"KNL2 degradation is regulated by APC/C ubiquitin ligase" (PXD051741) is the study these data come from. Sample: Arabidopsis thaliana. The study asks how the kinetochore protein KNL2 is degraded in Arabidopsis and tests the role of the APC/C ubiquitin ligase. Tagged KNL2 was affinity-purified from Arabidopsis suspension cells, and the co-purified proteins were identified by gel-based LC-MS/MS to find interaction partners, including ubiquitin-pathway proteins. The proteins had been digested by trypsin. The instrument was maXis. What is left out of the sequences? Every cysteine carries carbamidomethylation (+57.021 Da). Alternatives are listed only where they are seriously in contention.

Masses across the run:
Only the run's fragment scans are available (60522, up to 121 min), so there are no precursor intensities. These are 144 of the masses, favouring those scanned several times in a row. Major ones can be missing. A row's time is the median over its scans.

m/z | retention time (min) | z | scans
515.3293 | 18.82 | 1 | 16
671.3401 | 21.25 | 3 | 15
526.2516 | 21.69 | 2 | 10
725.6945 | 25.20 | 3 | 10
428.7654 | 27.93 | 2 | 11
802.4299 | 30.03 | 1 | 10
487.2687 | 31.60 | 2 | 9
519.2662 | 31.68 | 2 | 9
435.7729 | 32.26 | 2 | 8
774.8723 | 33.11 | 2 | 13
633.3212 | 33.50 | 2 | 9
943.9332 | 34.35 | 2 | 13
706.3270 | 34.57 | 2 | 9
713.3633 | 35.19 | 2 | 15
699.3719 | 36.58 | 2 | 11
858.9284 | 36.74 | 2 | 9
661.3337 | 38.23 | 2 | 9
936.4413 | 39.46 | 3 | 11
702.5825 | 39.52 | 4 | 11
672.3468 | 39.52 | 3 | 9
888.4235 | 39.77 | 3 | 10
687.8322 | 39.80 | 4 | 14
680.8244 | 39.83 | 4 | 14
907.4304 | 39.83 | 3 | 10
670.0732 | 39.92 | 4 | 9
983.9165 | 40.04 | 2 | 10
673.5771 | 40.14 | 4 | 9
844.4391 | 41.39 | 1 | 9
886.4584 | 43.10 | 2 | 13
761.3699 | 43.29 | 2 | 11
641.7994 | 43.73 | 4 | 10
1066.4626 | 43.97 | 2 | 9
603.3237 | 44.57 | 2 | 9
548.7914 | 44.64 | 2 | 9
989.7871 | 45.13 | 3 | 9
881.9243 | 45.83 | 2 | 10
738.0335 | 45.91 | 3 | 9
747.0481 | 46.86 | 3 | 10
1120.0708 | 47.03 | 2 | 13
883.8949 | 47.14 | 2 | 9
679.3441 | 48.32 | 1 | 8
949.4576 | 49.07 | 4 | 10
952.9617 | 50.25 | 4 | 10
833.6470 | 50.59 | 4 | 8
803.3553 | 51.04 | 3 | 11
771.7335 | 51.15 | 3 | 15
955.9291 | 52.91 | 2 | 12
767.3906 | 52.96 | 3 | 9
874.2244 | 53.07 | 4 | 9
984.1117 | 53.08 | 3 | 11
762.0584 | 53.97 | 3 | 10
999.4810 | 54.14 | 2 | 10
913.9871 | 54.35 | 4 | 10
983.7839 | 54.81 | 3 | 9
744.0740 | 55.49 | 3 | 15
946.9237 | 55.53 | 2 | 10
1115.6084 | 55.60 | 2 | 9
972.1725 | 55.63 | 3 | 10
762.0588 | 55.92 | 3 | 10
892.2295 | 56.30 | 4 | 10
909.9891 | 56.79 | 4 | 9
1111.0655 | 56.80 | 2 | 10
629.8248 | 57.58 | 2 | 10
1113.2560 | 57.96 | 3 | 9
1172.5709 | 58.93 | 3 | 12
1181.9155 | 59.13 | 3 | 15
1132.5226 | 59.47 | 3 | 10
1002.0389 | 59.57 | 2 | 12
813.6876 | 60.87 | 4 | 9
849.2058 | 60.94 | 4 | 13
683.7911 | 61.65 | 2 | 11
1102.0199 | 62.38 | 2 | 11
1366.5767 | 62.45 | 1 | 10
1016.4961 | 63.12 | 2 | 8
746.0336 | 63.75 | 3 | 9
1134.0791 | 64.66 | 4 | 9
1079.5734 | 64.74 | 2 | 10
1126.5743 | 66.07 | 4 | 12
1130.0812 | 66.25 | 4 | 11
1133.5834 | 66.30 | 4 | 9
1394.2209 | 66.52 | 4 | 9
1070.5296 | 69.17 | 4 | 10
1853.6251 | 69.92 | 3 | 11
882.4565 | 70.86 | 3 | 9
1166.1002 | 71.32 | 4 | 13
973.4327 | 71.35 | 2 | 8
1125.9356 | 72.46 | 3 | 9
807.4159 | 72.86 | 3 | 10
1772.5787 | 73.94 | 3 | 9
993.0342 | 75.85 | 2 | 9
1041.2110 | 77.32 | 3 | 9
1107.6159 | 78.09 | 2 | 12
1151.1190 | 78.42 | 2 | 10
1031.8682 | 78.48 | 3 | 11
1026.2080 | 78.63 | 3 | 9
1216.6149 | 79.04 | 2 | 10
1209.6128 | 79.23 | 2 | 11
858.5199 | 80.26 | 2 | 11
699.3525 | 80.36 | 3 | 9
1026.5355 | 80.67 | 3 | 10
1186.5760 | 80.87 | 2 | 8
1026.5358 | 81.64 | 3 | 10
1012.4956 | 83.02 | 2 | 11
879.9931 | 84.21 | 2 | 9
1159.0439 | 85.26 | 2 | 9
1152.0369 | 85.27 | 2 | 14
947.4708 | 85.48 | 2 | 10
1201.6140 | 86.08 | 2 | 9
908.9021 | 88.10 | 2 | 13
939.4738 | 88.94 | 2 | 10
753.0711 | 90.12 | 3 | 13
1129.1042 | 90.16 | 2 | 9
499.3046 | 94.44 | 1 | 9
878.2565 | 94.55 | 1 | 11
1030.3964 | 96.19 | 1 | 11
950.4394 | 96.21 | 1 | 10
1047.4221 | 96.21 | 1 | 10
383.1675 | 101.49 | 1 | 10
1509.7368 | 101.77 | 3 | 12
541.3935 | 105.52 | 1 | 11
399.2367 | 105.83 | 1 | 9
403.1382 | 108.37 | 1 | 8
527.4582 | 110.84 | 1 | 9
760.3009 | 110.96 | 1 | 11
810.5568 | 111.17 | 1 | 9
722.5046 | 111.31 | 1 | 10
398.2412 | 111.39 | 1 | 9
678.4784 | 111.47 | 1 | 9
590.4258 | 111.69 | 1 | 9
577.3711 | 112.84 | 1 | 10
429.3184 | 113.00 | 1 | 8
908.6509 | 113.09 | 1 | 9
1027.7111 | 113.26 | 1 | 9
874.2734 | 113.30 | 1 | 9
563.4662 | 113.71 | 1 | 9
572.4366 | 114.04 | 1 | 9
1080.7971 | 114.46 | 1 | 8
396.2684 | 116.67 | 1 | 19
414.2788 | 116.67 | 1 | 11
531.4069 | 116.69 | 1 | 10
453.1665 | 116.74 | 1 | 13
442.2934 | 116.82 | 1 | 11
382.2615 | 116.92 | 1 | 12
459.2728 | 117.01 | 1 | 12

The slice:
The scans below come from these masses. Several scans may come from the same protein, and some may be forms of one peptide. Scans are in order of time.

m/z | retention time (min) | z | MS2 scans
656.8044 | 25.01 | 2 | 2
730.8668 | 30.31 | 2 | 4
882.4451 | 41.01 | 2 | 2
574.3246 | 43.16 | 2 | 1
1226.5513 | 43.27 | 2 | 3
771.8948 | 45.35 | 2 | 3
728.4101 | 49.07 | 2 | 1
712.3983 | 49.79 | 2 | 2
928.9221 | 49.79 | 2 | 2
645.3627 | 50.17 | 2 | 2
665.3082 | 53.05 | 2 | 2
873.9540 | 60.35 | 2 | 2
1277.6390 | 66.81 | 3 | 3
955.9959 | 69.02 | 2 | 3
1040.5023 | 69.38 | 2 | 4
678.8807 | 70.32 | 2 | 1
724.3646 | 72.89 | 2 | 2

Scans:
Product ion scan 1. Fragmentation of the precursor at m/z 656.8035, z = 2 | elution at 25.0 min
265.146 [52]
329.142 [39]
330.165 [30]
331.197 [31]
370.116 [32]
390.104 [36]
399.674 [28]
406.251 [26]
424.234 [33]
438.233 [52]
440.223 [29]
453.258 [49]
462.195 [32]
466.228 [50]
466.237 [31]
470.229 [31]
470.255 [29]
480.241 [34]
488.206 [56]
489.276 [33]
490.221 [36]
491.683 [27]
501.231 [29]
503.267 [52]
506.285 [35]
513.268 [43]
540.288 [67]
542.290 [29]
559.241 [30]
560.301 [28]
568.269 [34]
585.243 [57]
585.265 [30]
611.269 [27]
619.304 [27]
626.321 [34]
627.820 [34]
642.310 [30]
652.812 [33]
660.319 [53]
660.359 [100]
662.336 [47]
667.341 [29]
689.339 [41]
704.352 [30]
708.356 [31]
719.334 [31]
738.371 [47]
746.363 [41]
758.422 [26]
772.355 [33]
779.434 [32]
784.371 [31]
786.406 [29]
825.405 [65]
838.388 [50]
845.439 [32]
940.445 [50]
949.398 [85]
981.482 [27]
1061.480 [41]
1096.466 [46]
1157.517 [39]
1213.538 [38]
Peak identities: 825.405 (y_7), 488.206 (b_5), 940.445 (y_8), 738.371 (y_6), 1213.538 (y_11), 568.269 (y_4), 667.341 (y_5)
Proposed sequence: VGDTDSAVETYR
Confidence in the match: fairly confident
Source protein: Pentatricopeptide repeat-containing protein At2g39230, mitochondrial (LOJ, O80958)

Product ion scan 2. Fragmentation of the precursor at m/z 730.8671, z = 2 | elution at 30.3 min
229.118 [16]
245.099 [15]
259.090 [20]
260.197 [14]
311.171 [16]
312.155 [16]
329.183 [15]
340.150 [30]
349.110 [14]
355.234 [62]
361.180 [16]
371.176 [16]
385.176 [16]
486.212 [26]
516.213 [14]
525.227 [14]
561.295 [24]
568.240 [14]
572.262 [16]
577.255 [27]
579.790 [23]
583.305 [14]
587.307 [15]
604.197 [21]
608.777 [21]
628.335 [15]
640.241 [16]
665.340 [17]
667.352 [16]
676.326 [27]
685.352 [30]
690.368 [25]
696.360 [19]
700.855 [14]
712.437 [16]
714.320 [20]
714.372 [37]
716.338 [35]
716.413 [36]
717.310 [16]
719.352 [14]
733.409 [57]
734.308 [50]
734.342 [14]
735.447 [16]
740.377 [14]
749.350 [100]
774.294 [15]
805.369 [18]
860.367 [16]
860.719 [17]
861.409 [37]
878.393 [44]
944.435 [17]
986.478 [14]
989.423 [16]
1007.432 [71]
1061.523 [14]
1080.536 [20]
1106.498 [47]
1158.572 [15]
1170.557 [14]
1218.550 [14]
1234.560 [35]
Peak identities: 749.350 (y_7), 1007.432 (y_9), 355.234 (b_3), 1106.498 (y_10), 878.393 (y_8), 1234.560 (y_11), 685.352 (y_7-CH4SO), 608.777 (y_11-H2O²⁺), 989.423 (y_9-H2O), 516.213 (internal PM[+15.9949]AEA), 1170.557 (y_11-CH4SO)
Proposed sequence: LIQVEEPM[+15.9949]AEASK
Confidence in the match: fairly confident
Source protein: N-terminal acetyltransferase A complex auxiliary subunit NAA15 (NAA15, Q8VZM1)

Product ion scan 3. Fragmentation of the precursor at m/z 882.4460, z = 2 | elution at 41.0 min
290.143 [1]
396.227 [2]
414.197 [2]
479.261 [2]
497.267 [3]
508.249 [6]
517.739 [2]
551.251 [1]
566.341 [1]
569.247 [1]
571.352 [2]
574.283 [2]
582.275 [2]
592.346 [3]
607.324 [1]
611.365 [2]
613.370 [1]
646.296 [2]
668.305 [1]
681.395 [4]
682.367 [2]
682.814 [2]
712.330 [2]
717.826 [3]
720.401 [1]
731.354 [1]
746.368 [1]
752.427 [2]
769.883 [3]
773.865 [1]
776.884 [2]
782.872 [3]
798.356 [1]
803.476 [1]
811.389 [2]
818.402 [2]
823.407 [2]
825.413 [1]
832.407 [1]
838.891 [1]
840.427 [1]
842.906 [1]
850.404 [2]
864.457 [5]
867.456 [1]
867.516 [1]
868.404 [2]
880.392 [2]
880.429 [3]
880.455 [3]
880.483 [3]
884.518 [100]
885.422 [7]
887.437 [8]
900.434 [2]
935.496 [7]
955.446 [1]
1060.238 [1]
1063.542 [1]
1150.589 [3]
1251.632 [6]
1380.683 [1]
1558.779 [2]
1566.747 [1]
Peak identities: 935.496 (y_9), 1251.632 (y_12), 508.249 (y_4), 864.457 (y_8), 1150.589 (y_11), 900.434 (b_9), 811.389 (b_8-H2O), 1380.683 (y_13), 290.143 (y_2), 746.368 (y_14-NH3²⁺), 720.401 (y_6), 607.324 (y_5), 1063.542 (y_10)
Proposed sequence: VVGQETSQAGSLVAFDR
Confidence in the match: confident
Source protein: Alanine--tRNA ligase, chloroplastic/mitochondrial (EMB86, Q9FFC7)

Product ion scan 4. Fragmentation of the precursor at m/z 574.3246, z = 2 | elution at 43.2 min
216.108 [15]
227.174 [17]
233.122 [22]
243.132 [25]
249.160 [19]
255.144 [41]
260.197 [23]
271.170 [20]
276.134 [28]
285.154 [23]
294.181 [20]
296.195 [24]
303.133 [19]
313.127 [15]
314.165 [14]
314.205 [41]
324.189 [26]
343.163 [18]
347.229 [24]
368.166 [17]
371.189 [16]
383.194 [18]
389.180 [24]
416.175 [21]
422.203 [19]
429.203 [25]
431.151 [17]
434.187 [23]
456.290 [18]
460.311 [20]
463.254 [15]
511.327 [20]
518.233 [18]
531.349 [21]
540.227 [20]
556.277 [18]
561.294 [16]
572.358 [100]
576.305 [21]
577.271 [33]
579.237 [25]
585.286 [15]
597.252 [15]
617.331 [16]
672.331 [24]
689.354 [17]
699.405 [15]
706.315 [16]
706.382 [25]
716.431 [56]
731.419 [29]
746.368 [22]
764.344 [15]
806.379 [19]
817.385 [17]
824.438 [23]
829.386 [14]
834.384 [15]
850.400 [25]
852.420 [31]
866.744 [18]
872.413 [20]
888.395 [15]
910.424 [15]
Peak identities: 716.431 (y_7), 347.229 (y_3), 285.154 (b_3), 260.197 (y_2), 531.349 (y_5), 460.311 (y_4), 699.405 (y_7-NH3)
Proposed sequence: LGNFGQALSLK
Confidence in the match: fairly confident
Source protein: Pentatricopeptide repeat-containing protein At3g61520, mitochondrial (AN1_LOCUS17490, A0A654FMV8) (or a close relative)

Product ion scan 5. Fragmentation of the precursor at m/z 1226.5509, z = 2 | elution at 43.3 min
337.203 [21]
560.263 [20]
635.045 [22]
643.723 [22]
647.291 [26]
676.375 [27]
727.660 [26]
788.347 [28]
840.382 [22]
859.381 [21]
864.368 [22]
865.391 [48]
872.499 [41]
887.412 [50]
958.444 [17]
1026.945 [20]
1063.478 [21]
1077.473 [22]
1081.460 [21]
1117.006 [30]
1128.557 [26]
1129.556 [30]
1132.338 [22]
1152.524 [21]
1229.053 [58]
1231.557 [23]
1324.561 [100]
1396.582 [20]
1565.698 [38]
Peak identities: 1324.561 (y_14), 887.412 (b_10), 865.391 (y_9), 1565.698 (y_17), 1129.556 (b_13+i), 788.347 (b_9), 1128.557 (b_13), 1152.524 (y_12), 1081.460 (y_11), 958.444 (b_11)
Proposed sequence: SAEESAAAAVAVAGDASESAASESGEK
Confidence in the match: fairly confident
Source protein: Pre-mRNA-processing factor 39-1 (PRP39-1, Q93ZR3)

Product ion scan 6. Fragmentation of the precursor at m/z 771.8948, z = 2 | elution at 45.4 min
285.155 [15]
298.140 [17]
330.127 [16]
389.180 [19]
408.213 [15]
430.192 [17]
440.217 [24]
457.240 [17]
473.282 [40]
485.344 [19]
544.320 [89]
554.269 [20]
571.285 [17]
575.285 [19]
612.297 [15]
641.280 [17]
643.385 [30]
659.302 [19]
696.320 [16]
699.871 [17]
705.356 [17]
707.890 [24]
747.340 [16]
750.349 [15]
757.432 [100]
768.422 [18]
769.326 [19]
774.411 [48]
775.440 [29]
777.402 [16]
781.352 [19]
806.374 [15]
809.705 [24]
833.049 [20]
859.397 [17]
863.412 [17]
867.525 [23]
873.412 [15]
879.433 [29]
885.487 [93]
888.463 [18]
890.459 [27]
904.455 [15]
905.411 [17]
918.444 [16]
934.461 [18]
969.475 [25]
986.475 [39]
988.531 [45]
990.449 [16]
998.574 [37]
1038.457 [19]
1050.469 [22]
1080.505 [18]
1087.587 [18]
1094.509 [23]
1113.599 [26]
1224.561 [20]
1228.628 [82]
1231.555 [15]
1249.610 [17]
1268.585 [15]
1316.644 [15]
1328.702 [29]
Peak identities: 757.432 (y_7), 885.487 (y_8), 544.320 (y_5), 1228.628 (y_11), 473.282 (y_4), 998.574 (y_9), 643.385 (y_6), 1113.599 (y_10), 641.280 (b_6-NH3), 430.192 (b_4), 298.140 (b_3-NH3), 330.127 (internal VDD), 285.155 (internal NVA)
Proposed sequence: TNVDDLQNVAANLR
Confidence in the match: confident
Source protein: 5-methyltetrahydropteroyltriglutamate--homocysteine methyltransferase 3, chloroplastic (MS3, Q0WNZ5)

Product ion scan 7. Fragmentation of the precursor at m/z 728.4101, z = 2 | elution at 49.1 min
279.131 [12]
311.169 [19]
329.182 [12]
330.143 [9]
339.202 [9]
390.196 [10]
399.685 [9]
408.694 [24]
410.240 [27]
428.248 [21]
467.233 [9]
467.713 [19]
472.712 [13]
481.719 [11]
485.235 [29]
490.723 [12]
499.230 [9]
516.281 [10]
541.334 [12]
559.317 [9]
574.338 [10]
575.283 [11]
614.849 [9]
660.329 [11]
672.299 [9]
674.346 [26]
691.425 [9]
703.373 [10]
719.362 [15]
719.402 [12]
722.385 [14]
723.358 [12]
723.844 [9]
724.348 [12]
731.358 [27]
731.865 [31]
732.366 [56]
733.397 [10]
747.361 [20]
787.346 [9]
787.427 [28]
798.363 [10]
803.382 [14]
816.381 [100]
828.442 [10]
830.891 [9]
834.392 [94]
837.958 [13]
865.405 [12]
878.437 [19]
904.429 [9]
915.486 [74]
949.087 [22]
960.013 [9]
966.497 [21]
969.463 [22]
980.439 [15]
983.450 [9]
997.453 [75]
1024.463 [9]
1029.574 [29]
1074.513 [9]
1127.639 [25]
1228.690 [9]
Peak identities: 915.486 (y_8), 787.427 (y_7), 410.240 (b_5-H2O), 674.346 (y_6), 1127.639 (y_10), 428.248 (b_5), 311.169 (b_4-H2O), 329.182 (b_4), 541.334 (b_6), 719.402 (precursor-H2O²⁺), 559.317 (y_5), 614.849 (y_11²⁺), 1228.690 (y_11)
Proposed sequence: AGVTVIQIDEAALR
Confidence in the match: confident
Source protein: 5-methyltetrahydropteroyltriglutamate--homocysteine methyltransferase 3, chloroplastic (MS3, Q0WNZ5)

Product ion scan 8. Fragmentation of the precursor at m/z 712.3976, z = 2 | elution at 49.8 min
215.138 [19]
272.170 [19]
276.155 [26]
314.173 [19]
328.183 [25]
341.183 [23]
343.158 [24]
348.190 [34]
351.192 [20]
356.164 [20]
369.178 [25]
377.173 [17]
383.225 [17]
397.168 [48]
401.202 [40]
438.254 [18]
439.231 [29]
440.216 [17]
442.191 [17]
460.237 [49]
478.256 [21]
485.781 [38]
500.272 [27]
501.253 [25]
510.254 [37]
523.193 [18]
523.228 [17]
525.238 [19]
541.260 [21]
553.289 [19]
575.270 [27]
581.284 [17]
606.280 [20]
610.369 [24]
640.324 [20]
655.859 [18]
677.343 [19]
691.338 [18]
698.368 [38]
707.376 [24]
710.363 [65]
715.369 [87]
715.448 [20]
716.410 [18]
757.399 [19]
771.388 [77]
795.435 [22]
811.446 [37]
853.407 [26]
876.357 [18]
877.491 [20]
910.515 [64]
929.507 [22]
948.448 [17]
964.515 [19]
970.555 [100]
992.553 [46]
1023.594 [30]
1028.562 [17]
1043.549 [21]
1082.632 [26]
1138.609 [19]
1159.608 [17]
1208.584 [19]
Peak identities: 910.515 (y_7), 992.553 (b_9), 401.202 (b_4), 698.368 (y_5), 811.446 (y_6), 1023.594 (y_8), 215.138 (b_2), 1138.609 (y_9), 655.859 (y_11²⁺)
Proposed sequence: ITADIVLHEVWK
Confidence in the match: confident
Source protein: Pentatricopeptide repeat-containing protein At3g61520, mitochondrial (AN1_LOCUS17490, A0A654FMV8) (or a close relative)

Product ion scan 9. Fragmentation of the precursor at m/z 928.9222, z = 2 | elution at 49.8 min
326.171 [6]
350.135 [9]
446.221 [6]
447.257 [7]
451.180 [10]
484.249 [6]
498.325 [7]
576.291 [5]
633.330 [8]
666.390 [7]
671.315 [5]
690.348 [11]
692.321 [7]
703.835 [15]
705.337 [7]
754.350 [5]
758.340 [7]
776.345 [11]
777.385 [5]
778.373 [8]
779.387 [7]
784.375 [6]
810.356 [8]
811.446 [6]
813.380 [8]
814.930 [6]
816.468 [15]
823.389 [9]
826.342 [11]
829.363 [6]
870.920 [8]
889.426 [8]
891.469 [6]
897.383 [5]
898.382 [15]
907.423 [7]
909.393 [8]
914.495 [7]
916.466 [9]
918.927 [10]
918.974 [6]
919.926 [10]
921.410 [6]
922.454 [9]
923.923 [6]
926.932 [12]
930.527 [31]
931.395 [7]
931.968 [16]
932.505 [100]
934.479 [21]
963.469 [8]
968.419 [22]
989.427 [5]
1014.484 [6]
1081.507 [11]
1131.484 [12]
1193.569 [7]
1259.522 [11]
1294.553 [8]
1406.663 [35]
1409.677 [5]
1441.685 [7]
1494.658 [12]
Peak identities: 1406.663 (y_13), 968.419 (y_9), 703.835 (y_13²⁺), 776.345 (b_7), 1081.507 (y_10), 826.342 (y_7), 919.926 (precursor-H2O²⁺), 451.180 (b_4), 350.135 (b_3), 889.426 (b_8), 758.340 (b_7-H2O), 326.171 (internal PDI), 754.350 (y_14²⁺), 897.383 (y_8)
Proposed sequence: DAYTPDIIAASDCM[+15.9949]LGK
Confidence in the match: fairly confident
Source protein: L-arabinokinase (ARA1, O23461)

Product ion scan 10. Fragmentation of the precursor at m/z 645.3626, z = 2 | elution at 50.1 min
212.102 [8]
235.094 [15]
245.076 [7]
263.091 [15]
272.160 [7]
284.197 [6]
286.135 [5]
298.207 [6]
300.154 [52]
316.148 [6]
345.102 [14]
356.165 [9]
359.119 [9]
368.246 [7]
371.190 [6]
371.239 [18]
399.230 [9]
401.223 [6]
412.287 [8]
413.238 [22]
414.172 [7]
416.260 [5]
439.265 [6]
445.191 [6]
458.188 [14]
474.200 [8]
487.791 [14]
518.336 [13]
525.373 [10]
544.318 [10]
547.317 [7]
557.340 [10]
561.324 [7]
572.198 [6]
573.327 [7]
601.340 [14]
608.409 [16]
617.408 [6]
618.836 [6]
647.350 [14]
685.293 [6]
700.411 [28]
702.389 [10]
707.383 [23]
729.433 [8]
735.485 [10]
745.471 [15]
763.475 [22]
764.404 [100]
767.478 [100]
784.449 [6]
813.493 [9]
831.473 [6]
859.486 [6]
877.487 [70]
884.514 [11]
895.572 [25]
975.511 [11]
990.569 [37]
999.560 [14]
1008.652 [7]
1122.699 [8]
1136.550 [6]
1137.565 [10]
Peak identities: 764.404 (y_6), 877.487 (y_7), 300.154 (b_3), 990.569 (y_8), 707.383 (y_5), 413.238 (b_4), 544.318 (y_4), 399.230 (y_3-NH3), 272.160 (a_3), 284.197 (internal ILG), 416.260 (y_3)
Proposed sequence: DAIILGYQLQR
Confidence in the match: confident
Source protein: L-arabinokinase (ARA1, O23461)

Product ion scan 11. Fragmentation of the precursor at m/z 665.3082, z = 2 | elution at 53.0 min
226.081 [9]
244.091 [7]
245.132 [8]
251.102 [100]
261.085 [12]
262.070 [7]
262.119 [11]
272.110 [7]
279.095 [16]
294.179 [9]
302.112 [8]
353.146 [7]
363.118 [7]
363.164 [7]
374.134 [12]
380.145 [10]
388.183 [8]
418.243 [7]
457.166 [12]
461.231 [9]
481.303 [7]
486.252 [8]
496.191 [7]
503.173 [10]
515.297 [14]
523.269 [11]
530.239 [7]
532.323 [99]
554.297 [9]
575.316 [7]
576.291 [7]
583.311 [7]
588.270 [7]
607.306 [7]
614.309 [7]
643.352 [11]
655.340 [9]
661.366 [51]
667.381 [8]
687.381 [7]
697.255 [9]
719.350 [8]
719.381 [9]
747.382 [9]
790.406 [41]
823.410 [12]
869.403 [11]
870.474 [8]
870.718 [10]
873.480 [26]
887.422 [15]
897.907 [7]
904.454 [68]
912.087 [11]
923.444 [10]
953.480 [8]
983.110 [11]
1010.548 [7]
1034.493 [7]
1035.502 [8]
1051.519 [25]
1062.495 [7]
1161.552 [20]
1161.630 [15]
Peak identities: 251.102 (a_2), 532.323 (y_4), 904.454 (y_7), 661.366 (y_5), 790.406 (y_6), 1051.519 (y_8), 279.095 (b_2), 887.422 (y_7-NH3), 515.297 (y_4-NH3), 261.085 (b_2-H2O), 262.119 (internal FN), 643.352 (y_5-H2O), 226.081 (internal NE-H2O), 1035.502 (y_8-NH3+i), 244.091 (internal NE), 418.243 (y_3-NH3), 1034.493 (y_8-NH3)
Proposed sequence: DYFNEEPFLR
Confidence in the match: confident
Source protein: L-arabinokinase (ARA1, O23461)

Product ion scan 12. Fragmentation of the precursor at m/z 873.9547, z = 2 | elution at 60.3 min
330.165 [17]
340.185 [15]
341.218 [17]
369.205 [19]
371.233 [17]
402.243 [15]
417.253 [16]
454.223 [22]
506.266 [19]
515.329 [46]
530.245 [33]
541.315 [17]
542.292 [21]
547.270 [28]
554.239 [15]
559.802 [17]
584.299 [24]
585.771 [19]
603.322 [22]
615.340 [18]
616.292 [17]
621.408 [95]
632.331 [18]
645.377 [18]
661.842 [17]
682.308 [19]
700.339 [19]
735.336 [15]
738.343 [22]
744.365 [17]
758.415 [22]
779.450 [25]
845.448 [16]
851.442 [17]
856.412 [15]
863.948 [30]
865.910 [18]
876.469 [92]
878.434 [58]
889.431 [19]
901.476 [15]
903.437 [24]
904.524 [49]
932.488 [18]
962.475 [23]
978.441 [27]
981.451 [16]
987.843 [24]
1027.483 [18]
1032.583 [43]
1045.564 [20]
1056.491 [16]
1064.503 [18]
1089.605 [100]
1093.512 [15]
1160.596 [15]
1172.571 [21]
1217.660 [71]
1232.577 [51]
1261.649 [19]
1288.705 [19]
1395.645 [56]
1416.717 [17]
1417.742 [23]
Peak identities: 1089.605 (y_10), 1217.660 (y_11), 1232.577 (b_12), 904.524 (y_7), 515.329 (y_4), 1032.583 (y_9), 530.245 (b_5), 1417.742 (y_13), 1288.705 (y_12), 330.165 (b_3), 341.218 (internal LLN), 402.243 (y_3)
Proposed sequence: SIEEAQGGAFLELLNR
Confidence in the match: confident
Source protein: Cullin-3B (CUL3B, Q9C9L0)

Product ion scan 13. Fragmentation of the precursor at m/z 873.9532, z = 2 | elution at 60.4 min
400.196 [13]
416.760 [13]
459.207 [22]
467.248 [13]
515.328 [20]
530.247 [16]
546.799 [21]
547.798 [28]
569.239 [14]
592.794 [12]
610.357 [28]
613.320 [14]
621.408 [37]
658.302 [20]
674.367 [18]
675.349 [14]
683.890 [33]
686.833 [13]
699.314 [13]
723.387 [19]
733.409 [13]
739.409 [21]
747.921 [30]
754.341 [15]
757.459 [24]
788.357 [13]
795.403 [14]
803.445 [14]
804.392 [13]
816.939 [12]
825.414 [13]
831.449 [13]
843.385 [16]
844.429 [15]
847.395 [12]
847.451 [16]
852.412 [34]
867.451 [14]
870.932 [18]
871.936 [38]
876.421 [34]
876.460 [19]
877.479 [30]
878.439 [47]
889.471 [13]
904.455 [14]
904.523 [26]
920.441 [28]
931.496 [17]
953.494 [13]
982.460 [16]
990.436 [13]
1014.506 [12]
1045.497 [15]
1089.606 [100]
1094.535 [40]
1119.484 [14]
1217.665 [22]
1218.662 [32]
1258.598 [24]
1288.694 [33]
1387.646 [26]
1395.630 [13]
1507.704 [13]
Same precursor as scan 12 and at about the same time. The peaks in common include scan 12's b_5, y_4, y_7, y_10, y_11 and y_12.
Peak identities: 1089.606 (y_10), 1288.694 (y_12), 1218.662 (y_11+i), 904.523 (y_7), 757.459 (y_6), 459.207 (b_4), 1217.665 (y_11), 658.302 (b_6), 515.328 (y_4), 530.247 (b_5), 843.385 (b_9), 754.341 (b_8-H2O), 990.436 (b_10)
Proposed sequence: SIEEAQGGAFLELLNR
Confidence in the match: fairly confident
Source protein: Cullin-3B (CUL3B, Q9C9L0)

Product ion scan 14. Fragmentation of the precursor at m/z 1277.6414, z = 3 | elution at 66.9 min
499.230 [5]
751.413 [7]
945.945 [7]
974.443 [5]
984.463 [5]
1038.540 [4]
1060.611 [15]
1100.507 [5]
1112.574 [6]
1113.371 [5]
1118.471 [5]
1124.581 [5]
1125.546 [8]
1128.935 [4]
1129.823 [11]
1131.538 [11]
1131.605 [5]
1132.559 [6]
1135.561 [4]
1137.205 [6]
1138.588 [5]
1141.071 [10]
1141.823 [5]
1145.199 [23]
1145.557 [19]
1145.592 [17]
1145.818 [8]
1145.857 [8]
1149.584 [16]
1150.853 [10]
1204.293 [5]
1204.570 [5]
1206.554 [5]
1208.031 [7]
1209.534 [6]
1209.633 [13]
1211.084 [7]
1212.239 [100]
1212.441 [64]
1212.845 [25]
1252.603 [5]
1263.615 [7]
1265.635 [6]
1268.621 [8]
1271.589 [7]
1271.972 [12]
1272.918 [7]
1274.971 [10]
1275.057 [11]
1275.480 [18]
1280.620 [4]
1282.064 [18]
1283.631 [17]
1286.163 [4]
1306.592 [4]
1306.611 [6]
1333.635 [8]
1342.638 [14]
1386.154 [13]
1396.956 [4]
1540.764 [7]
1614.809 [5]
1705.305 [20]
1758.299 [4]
Peak identities: 1060.611 (y_9), 1342.638 (b_26²⁺), 1386.154 (b_27²⁺), 1271.972 (precursor-NH3³⁺), 1333.635 (b_26-H2O²⁺), 751.413 (y_6), 1540.764 (b_30²⁺), 1263.615 (b_24²⁺), 1211.084 (b_23-H2O²⁺)
Proposed sequence: TLQNTPQHDWASSESLSALVVSSSSASPLVFSQITR
Confidence in the match: tentative
Source protein: Pentatricopeptide repeat-containing protein At3g61520, mitochondrial (AN1_LOCUS17490, A0A654FMV8), if the peptide is right

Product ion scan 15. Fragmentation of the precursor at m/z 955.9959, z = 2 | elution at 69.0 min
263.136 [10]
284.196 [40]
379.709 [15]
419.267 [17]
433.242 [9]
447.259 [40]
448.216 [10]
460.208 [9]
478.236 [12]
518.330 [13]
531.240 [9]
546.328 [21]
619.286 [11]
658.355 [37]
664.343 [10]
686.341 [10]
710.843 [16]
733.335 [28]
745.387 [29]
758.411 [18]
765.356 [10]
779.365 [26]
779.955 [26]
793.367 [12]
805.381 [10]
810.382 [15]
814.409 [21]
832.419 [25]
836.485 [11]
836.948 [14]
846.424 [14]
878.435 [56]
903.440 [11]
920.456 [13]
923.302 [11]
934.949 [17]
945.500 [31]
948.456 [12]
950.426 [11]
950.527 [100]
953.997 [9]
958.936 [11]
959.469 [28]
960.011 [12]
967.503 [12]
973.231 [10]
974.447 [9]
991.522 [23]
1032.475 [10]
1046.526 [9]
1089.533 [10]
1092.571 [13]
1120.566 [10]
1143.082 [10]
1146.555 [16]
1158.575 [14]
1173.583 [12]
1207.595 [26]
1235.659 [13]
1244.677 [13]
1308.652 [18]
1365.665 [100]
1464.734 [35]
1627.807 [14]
Peak identities: 1365.665 (y_12), 284.196 (b_3), 447.259 (b_4), 658.355 (y_5), 1464.734 (y_13), 945.500 (y_8), 745.387 (y_6), 1207.595 (y_10), 832.419 (y_7), 814.409 (y_14²⁺), 546.328 (b_5), 1308.652 (y_11), 419.267 (a_4), 1627.807 (y_14), 518.330 (a_5), 1092.571 (y_9), 448.216 (y_3)
Proposed sequence: ALVYVGTDFLSSPLWDK
Confidence in the match: confident
Source protein: Pre-mRNA-processing factor 39-1 (PRP39-1, Q93ZR3)

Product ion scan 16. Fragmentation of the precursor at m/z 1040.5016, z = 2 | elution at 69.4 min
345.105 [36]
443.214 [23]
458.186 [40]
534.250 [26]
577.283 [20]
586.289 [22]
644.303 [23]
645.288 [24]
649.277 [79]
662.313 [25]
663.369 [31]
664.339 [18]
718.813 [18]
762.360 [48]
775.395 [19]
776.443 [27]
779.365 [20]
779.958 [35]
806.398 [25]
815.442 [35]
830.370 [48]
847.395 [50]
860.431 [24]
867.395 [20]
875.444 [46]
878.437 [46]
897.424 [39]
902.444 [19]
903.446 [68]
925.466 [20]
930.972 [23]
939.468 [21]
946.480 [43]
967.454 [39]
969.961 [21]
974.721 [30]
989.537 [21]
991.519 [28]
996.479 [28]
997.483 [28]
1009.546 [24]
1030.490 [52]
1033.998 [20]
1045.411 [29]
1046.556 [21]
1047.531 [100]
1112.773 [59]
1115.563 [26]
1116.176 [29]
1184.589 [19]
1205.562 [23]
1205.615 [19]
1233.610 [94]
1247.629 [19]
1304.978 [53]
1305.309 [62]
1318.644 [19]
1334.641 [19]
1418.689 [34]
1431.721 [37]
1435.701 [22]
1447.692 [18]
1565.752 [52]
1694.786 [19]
Peak identities: 1047.531 (y_9), 1233.610 (y_10), 649.277 (y_5), 1030.490 (y_9-NH3), 1565.752 (y_13), 847.395 (b_8), 830.370 (b_8-NH3), 762.360 (y_6), 875.444 (y_7), 946.480 (y_8), 1431.721 (b_13), 1418.689 (y_12), 996.479 (y_17-NH3²⁺), 534.250 (y_4), 662.313 (b_6), 645.288 (b_6-NH3), 644.303 (b_6-H2O), 1205.562 (b_11), 1318.644 (b_12), 1694.786 (y_14)
Proposed sequence: ANSLEFNAWTALIDETER
Confidence in the match: confident
Source protein: Pre-mRNA-processing factor 39-1 (PRP39-1, Q93ZR3)

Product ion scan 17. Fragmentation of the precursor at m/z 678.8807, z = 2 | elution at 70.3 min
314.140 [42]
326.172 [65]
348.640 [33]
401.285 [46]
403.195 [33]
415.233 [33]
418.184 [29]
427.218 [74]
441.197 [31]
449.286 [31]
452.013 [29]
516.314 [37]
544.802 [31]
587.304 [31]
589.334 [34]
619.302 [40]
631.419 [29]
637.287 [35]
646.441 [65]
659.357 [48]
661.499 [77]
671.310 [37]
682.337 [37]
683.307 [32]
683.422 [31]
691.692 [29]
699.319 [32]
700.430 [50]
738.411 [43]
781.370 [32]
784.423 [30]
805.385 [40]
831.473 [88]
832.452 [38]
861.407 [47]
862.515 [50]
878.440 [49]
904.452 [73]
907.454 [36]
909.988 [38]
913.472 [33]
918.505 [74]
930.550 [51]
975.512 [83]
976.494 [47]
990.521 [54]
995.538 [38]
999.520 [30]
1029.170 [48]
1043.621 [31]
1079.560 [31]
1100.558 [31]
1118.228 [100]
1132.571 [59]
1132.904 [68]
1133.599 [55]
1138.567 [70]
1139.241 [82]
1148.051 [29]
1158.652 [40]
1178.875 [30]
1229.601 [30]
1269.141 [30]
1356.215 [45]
Peak identities: 831.473 (y_7), 427.218 (b_4), 930.550 (y_8), 700.430 (y_6), 401.285 (y_3), 1158.652 (y_10), 516.314 (y_4), 1043.621 (y_9)
Proposed sequence: TPDLVMALDLLR
Confidence in the match: confident
Source protein: Pentatricopeptide repeat-containing protein At2g39230, mitochondrial (LOJ, O80958)

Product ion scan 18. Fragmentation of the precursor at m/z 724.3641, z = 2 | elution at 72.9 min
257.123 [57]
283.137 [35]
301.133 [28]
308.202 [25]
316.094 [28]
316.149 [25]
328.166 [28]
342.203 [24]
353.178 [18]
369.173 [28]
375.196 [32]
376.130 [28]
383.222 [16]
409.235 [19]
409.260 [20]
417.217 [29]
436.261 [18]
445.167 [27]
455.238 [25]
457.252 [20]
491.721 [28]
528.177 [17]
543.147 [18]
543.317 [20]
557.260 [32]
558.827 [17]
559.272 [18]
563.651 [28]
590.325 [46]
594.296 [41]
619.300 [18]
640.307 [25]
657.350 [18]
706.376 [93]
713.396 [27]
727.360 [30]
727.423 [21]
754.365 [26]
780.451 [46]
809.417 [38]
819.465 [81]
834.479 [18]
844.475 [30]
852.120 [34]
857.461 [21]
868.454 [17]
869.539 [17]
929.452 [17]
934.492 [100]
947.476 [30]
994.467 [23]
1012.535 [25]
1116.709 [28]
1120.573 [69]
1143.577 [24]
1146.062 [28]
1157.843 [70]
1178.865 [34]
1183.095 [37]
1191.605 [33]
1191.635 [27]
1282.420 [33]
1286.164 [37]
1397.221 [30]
Peak identities: 934.492 (y_8), 706.376 (y_6), 819.465 (y_7), 1120.573 (y_9), 257.123 (b_3), 1191.605 (y_10), 328.166 (b_4), 316.149 (internal LSD), 342.203 (internal DIL)
Proposed sequence: ANAAWDILSDLMK
Confidence in the match: fairly confident
Source protein: Pentatricopeptide repeat-containing protein At3g61520, mitochondrial (AN1_LOCUS17490, A0A654FMV8)

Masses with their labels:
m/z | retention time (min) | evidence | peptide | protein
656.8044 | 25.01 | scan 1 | VGDTDSAVETYR | LOJ
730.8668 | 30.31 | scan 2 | LIQVEEPM[+15.9949]AEASK | NAA15
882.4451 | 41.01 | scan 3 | VVGQETSQAGSLVAFDR | EMB86
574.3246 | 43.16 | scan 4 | LGNFGQALSLK | Pentatricopeptide repeat-containing protein At3g61520, mitochondrial (A0A654FMV8) (or a close relative)
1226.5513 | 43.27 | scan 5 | SAEESAAAAVAVAGDASESAASESGEK | PRP39-1
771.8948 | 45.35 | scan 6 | TNVDDLQNVAANLR | MS3
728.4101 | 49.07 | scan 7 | AGVTVIQIDEAALR | MS3
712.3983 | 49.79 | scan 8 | ITADIVLHEVWK | Pentatricopeptide repeat-containing protein At3g61520, mitochondrial (A0A654FMV8) (or a close relative)
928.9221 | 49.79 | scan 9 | DAYTPDIIAASDCM[+15.9949]LGK | ARA1
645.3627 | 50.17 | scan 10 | DAIILGYQLQR | ARA1
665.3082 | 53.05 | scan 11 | DYFNEEPFLR | ARA1
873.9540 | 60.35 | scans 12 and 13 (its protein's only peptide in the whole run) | SIEEAQGGAFLELLNR | CUL3B (rests on one peptide)
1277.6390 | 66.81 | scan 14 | TLQNTPQHDWASSESLSALVVSSSSASPLVFSQITR (uncertain) | Pentatricopeptide repeat-containing protein At3g61520, mitochondrial (A0A654FMV8), if the peptide is right
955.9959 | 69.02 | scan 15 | ALVYVGTDFLSSPLWDK | PRP39-1
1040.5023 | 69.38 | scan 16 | ANSLEFNAWTALIDETER | PRP39-1
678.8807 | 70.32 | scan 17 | TPDLVMALDLLR | LOJ
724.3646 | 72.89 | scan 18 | ANAAWDILSDLMK | Pentatricopeptide repeat-containing protein At3g61520, mitochondrial (A0A654FMV8)

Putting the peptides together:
- Scans 1 and 17: 2 peptides of Pentatricopeptide repeat-containing protein At2g39230, mitochondrial (LOJ, O80958). These scans cover residues 287-298 and 603-614 of its 867 residues.
- Scans 4, 8 and 18: 3 peptides of Pentatricopeptide repeat-containing protein At3g61520, mitochondrial (AN1_LOCUS17490, A0A654FMV8). These scans cover residues 223-234, 275-287 and 665-675 of its 766 residues. 2 of the peptides could also come from a close relative. Scan 14 may belong here too.
- Scans 5, 15 and 16: 3 peptides of Pre-mRNA-processing factor 39-1 (PRP39-1, Q93ZR3). These scans cover residues 95-112, 197-213 and 263-289 of its 768 residues.
- Scans 6 and 7: 2 peptides of 5-methyltetrahydropteroyltriglutamate--homocysteine methyltransferase 3, chloroplastic (MS3, Q0WNZ5). These scans cover residues 77-90 and 645-658 of its 812 residues.
- Scans 9, 10 and 11: 3 peptides of L-arabinokinase (ARA1, O23461). These scans cover residues 321-337, 359-368 and 440-450 of its 1039 residues.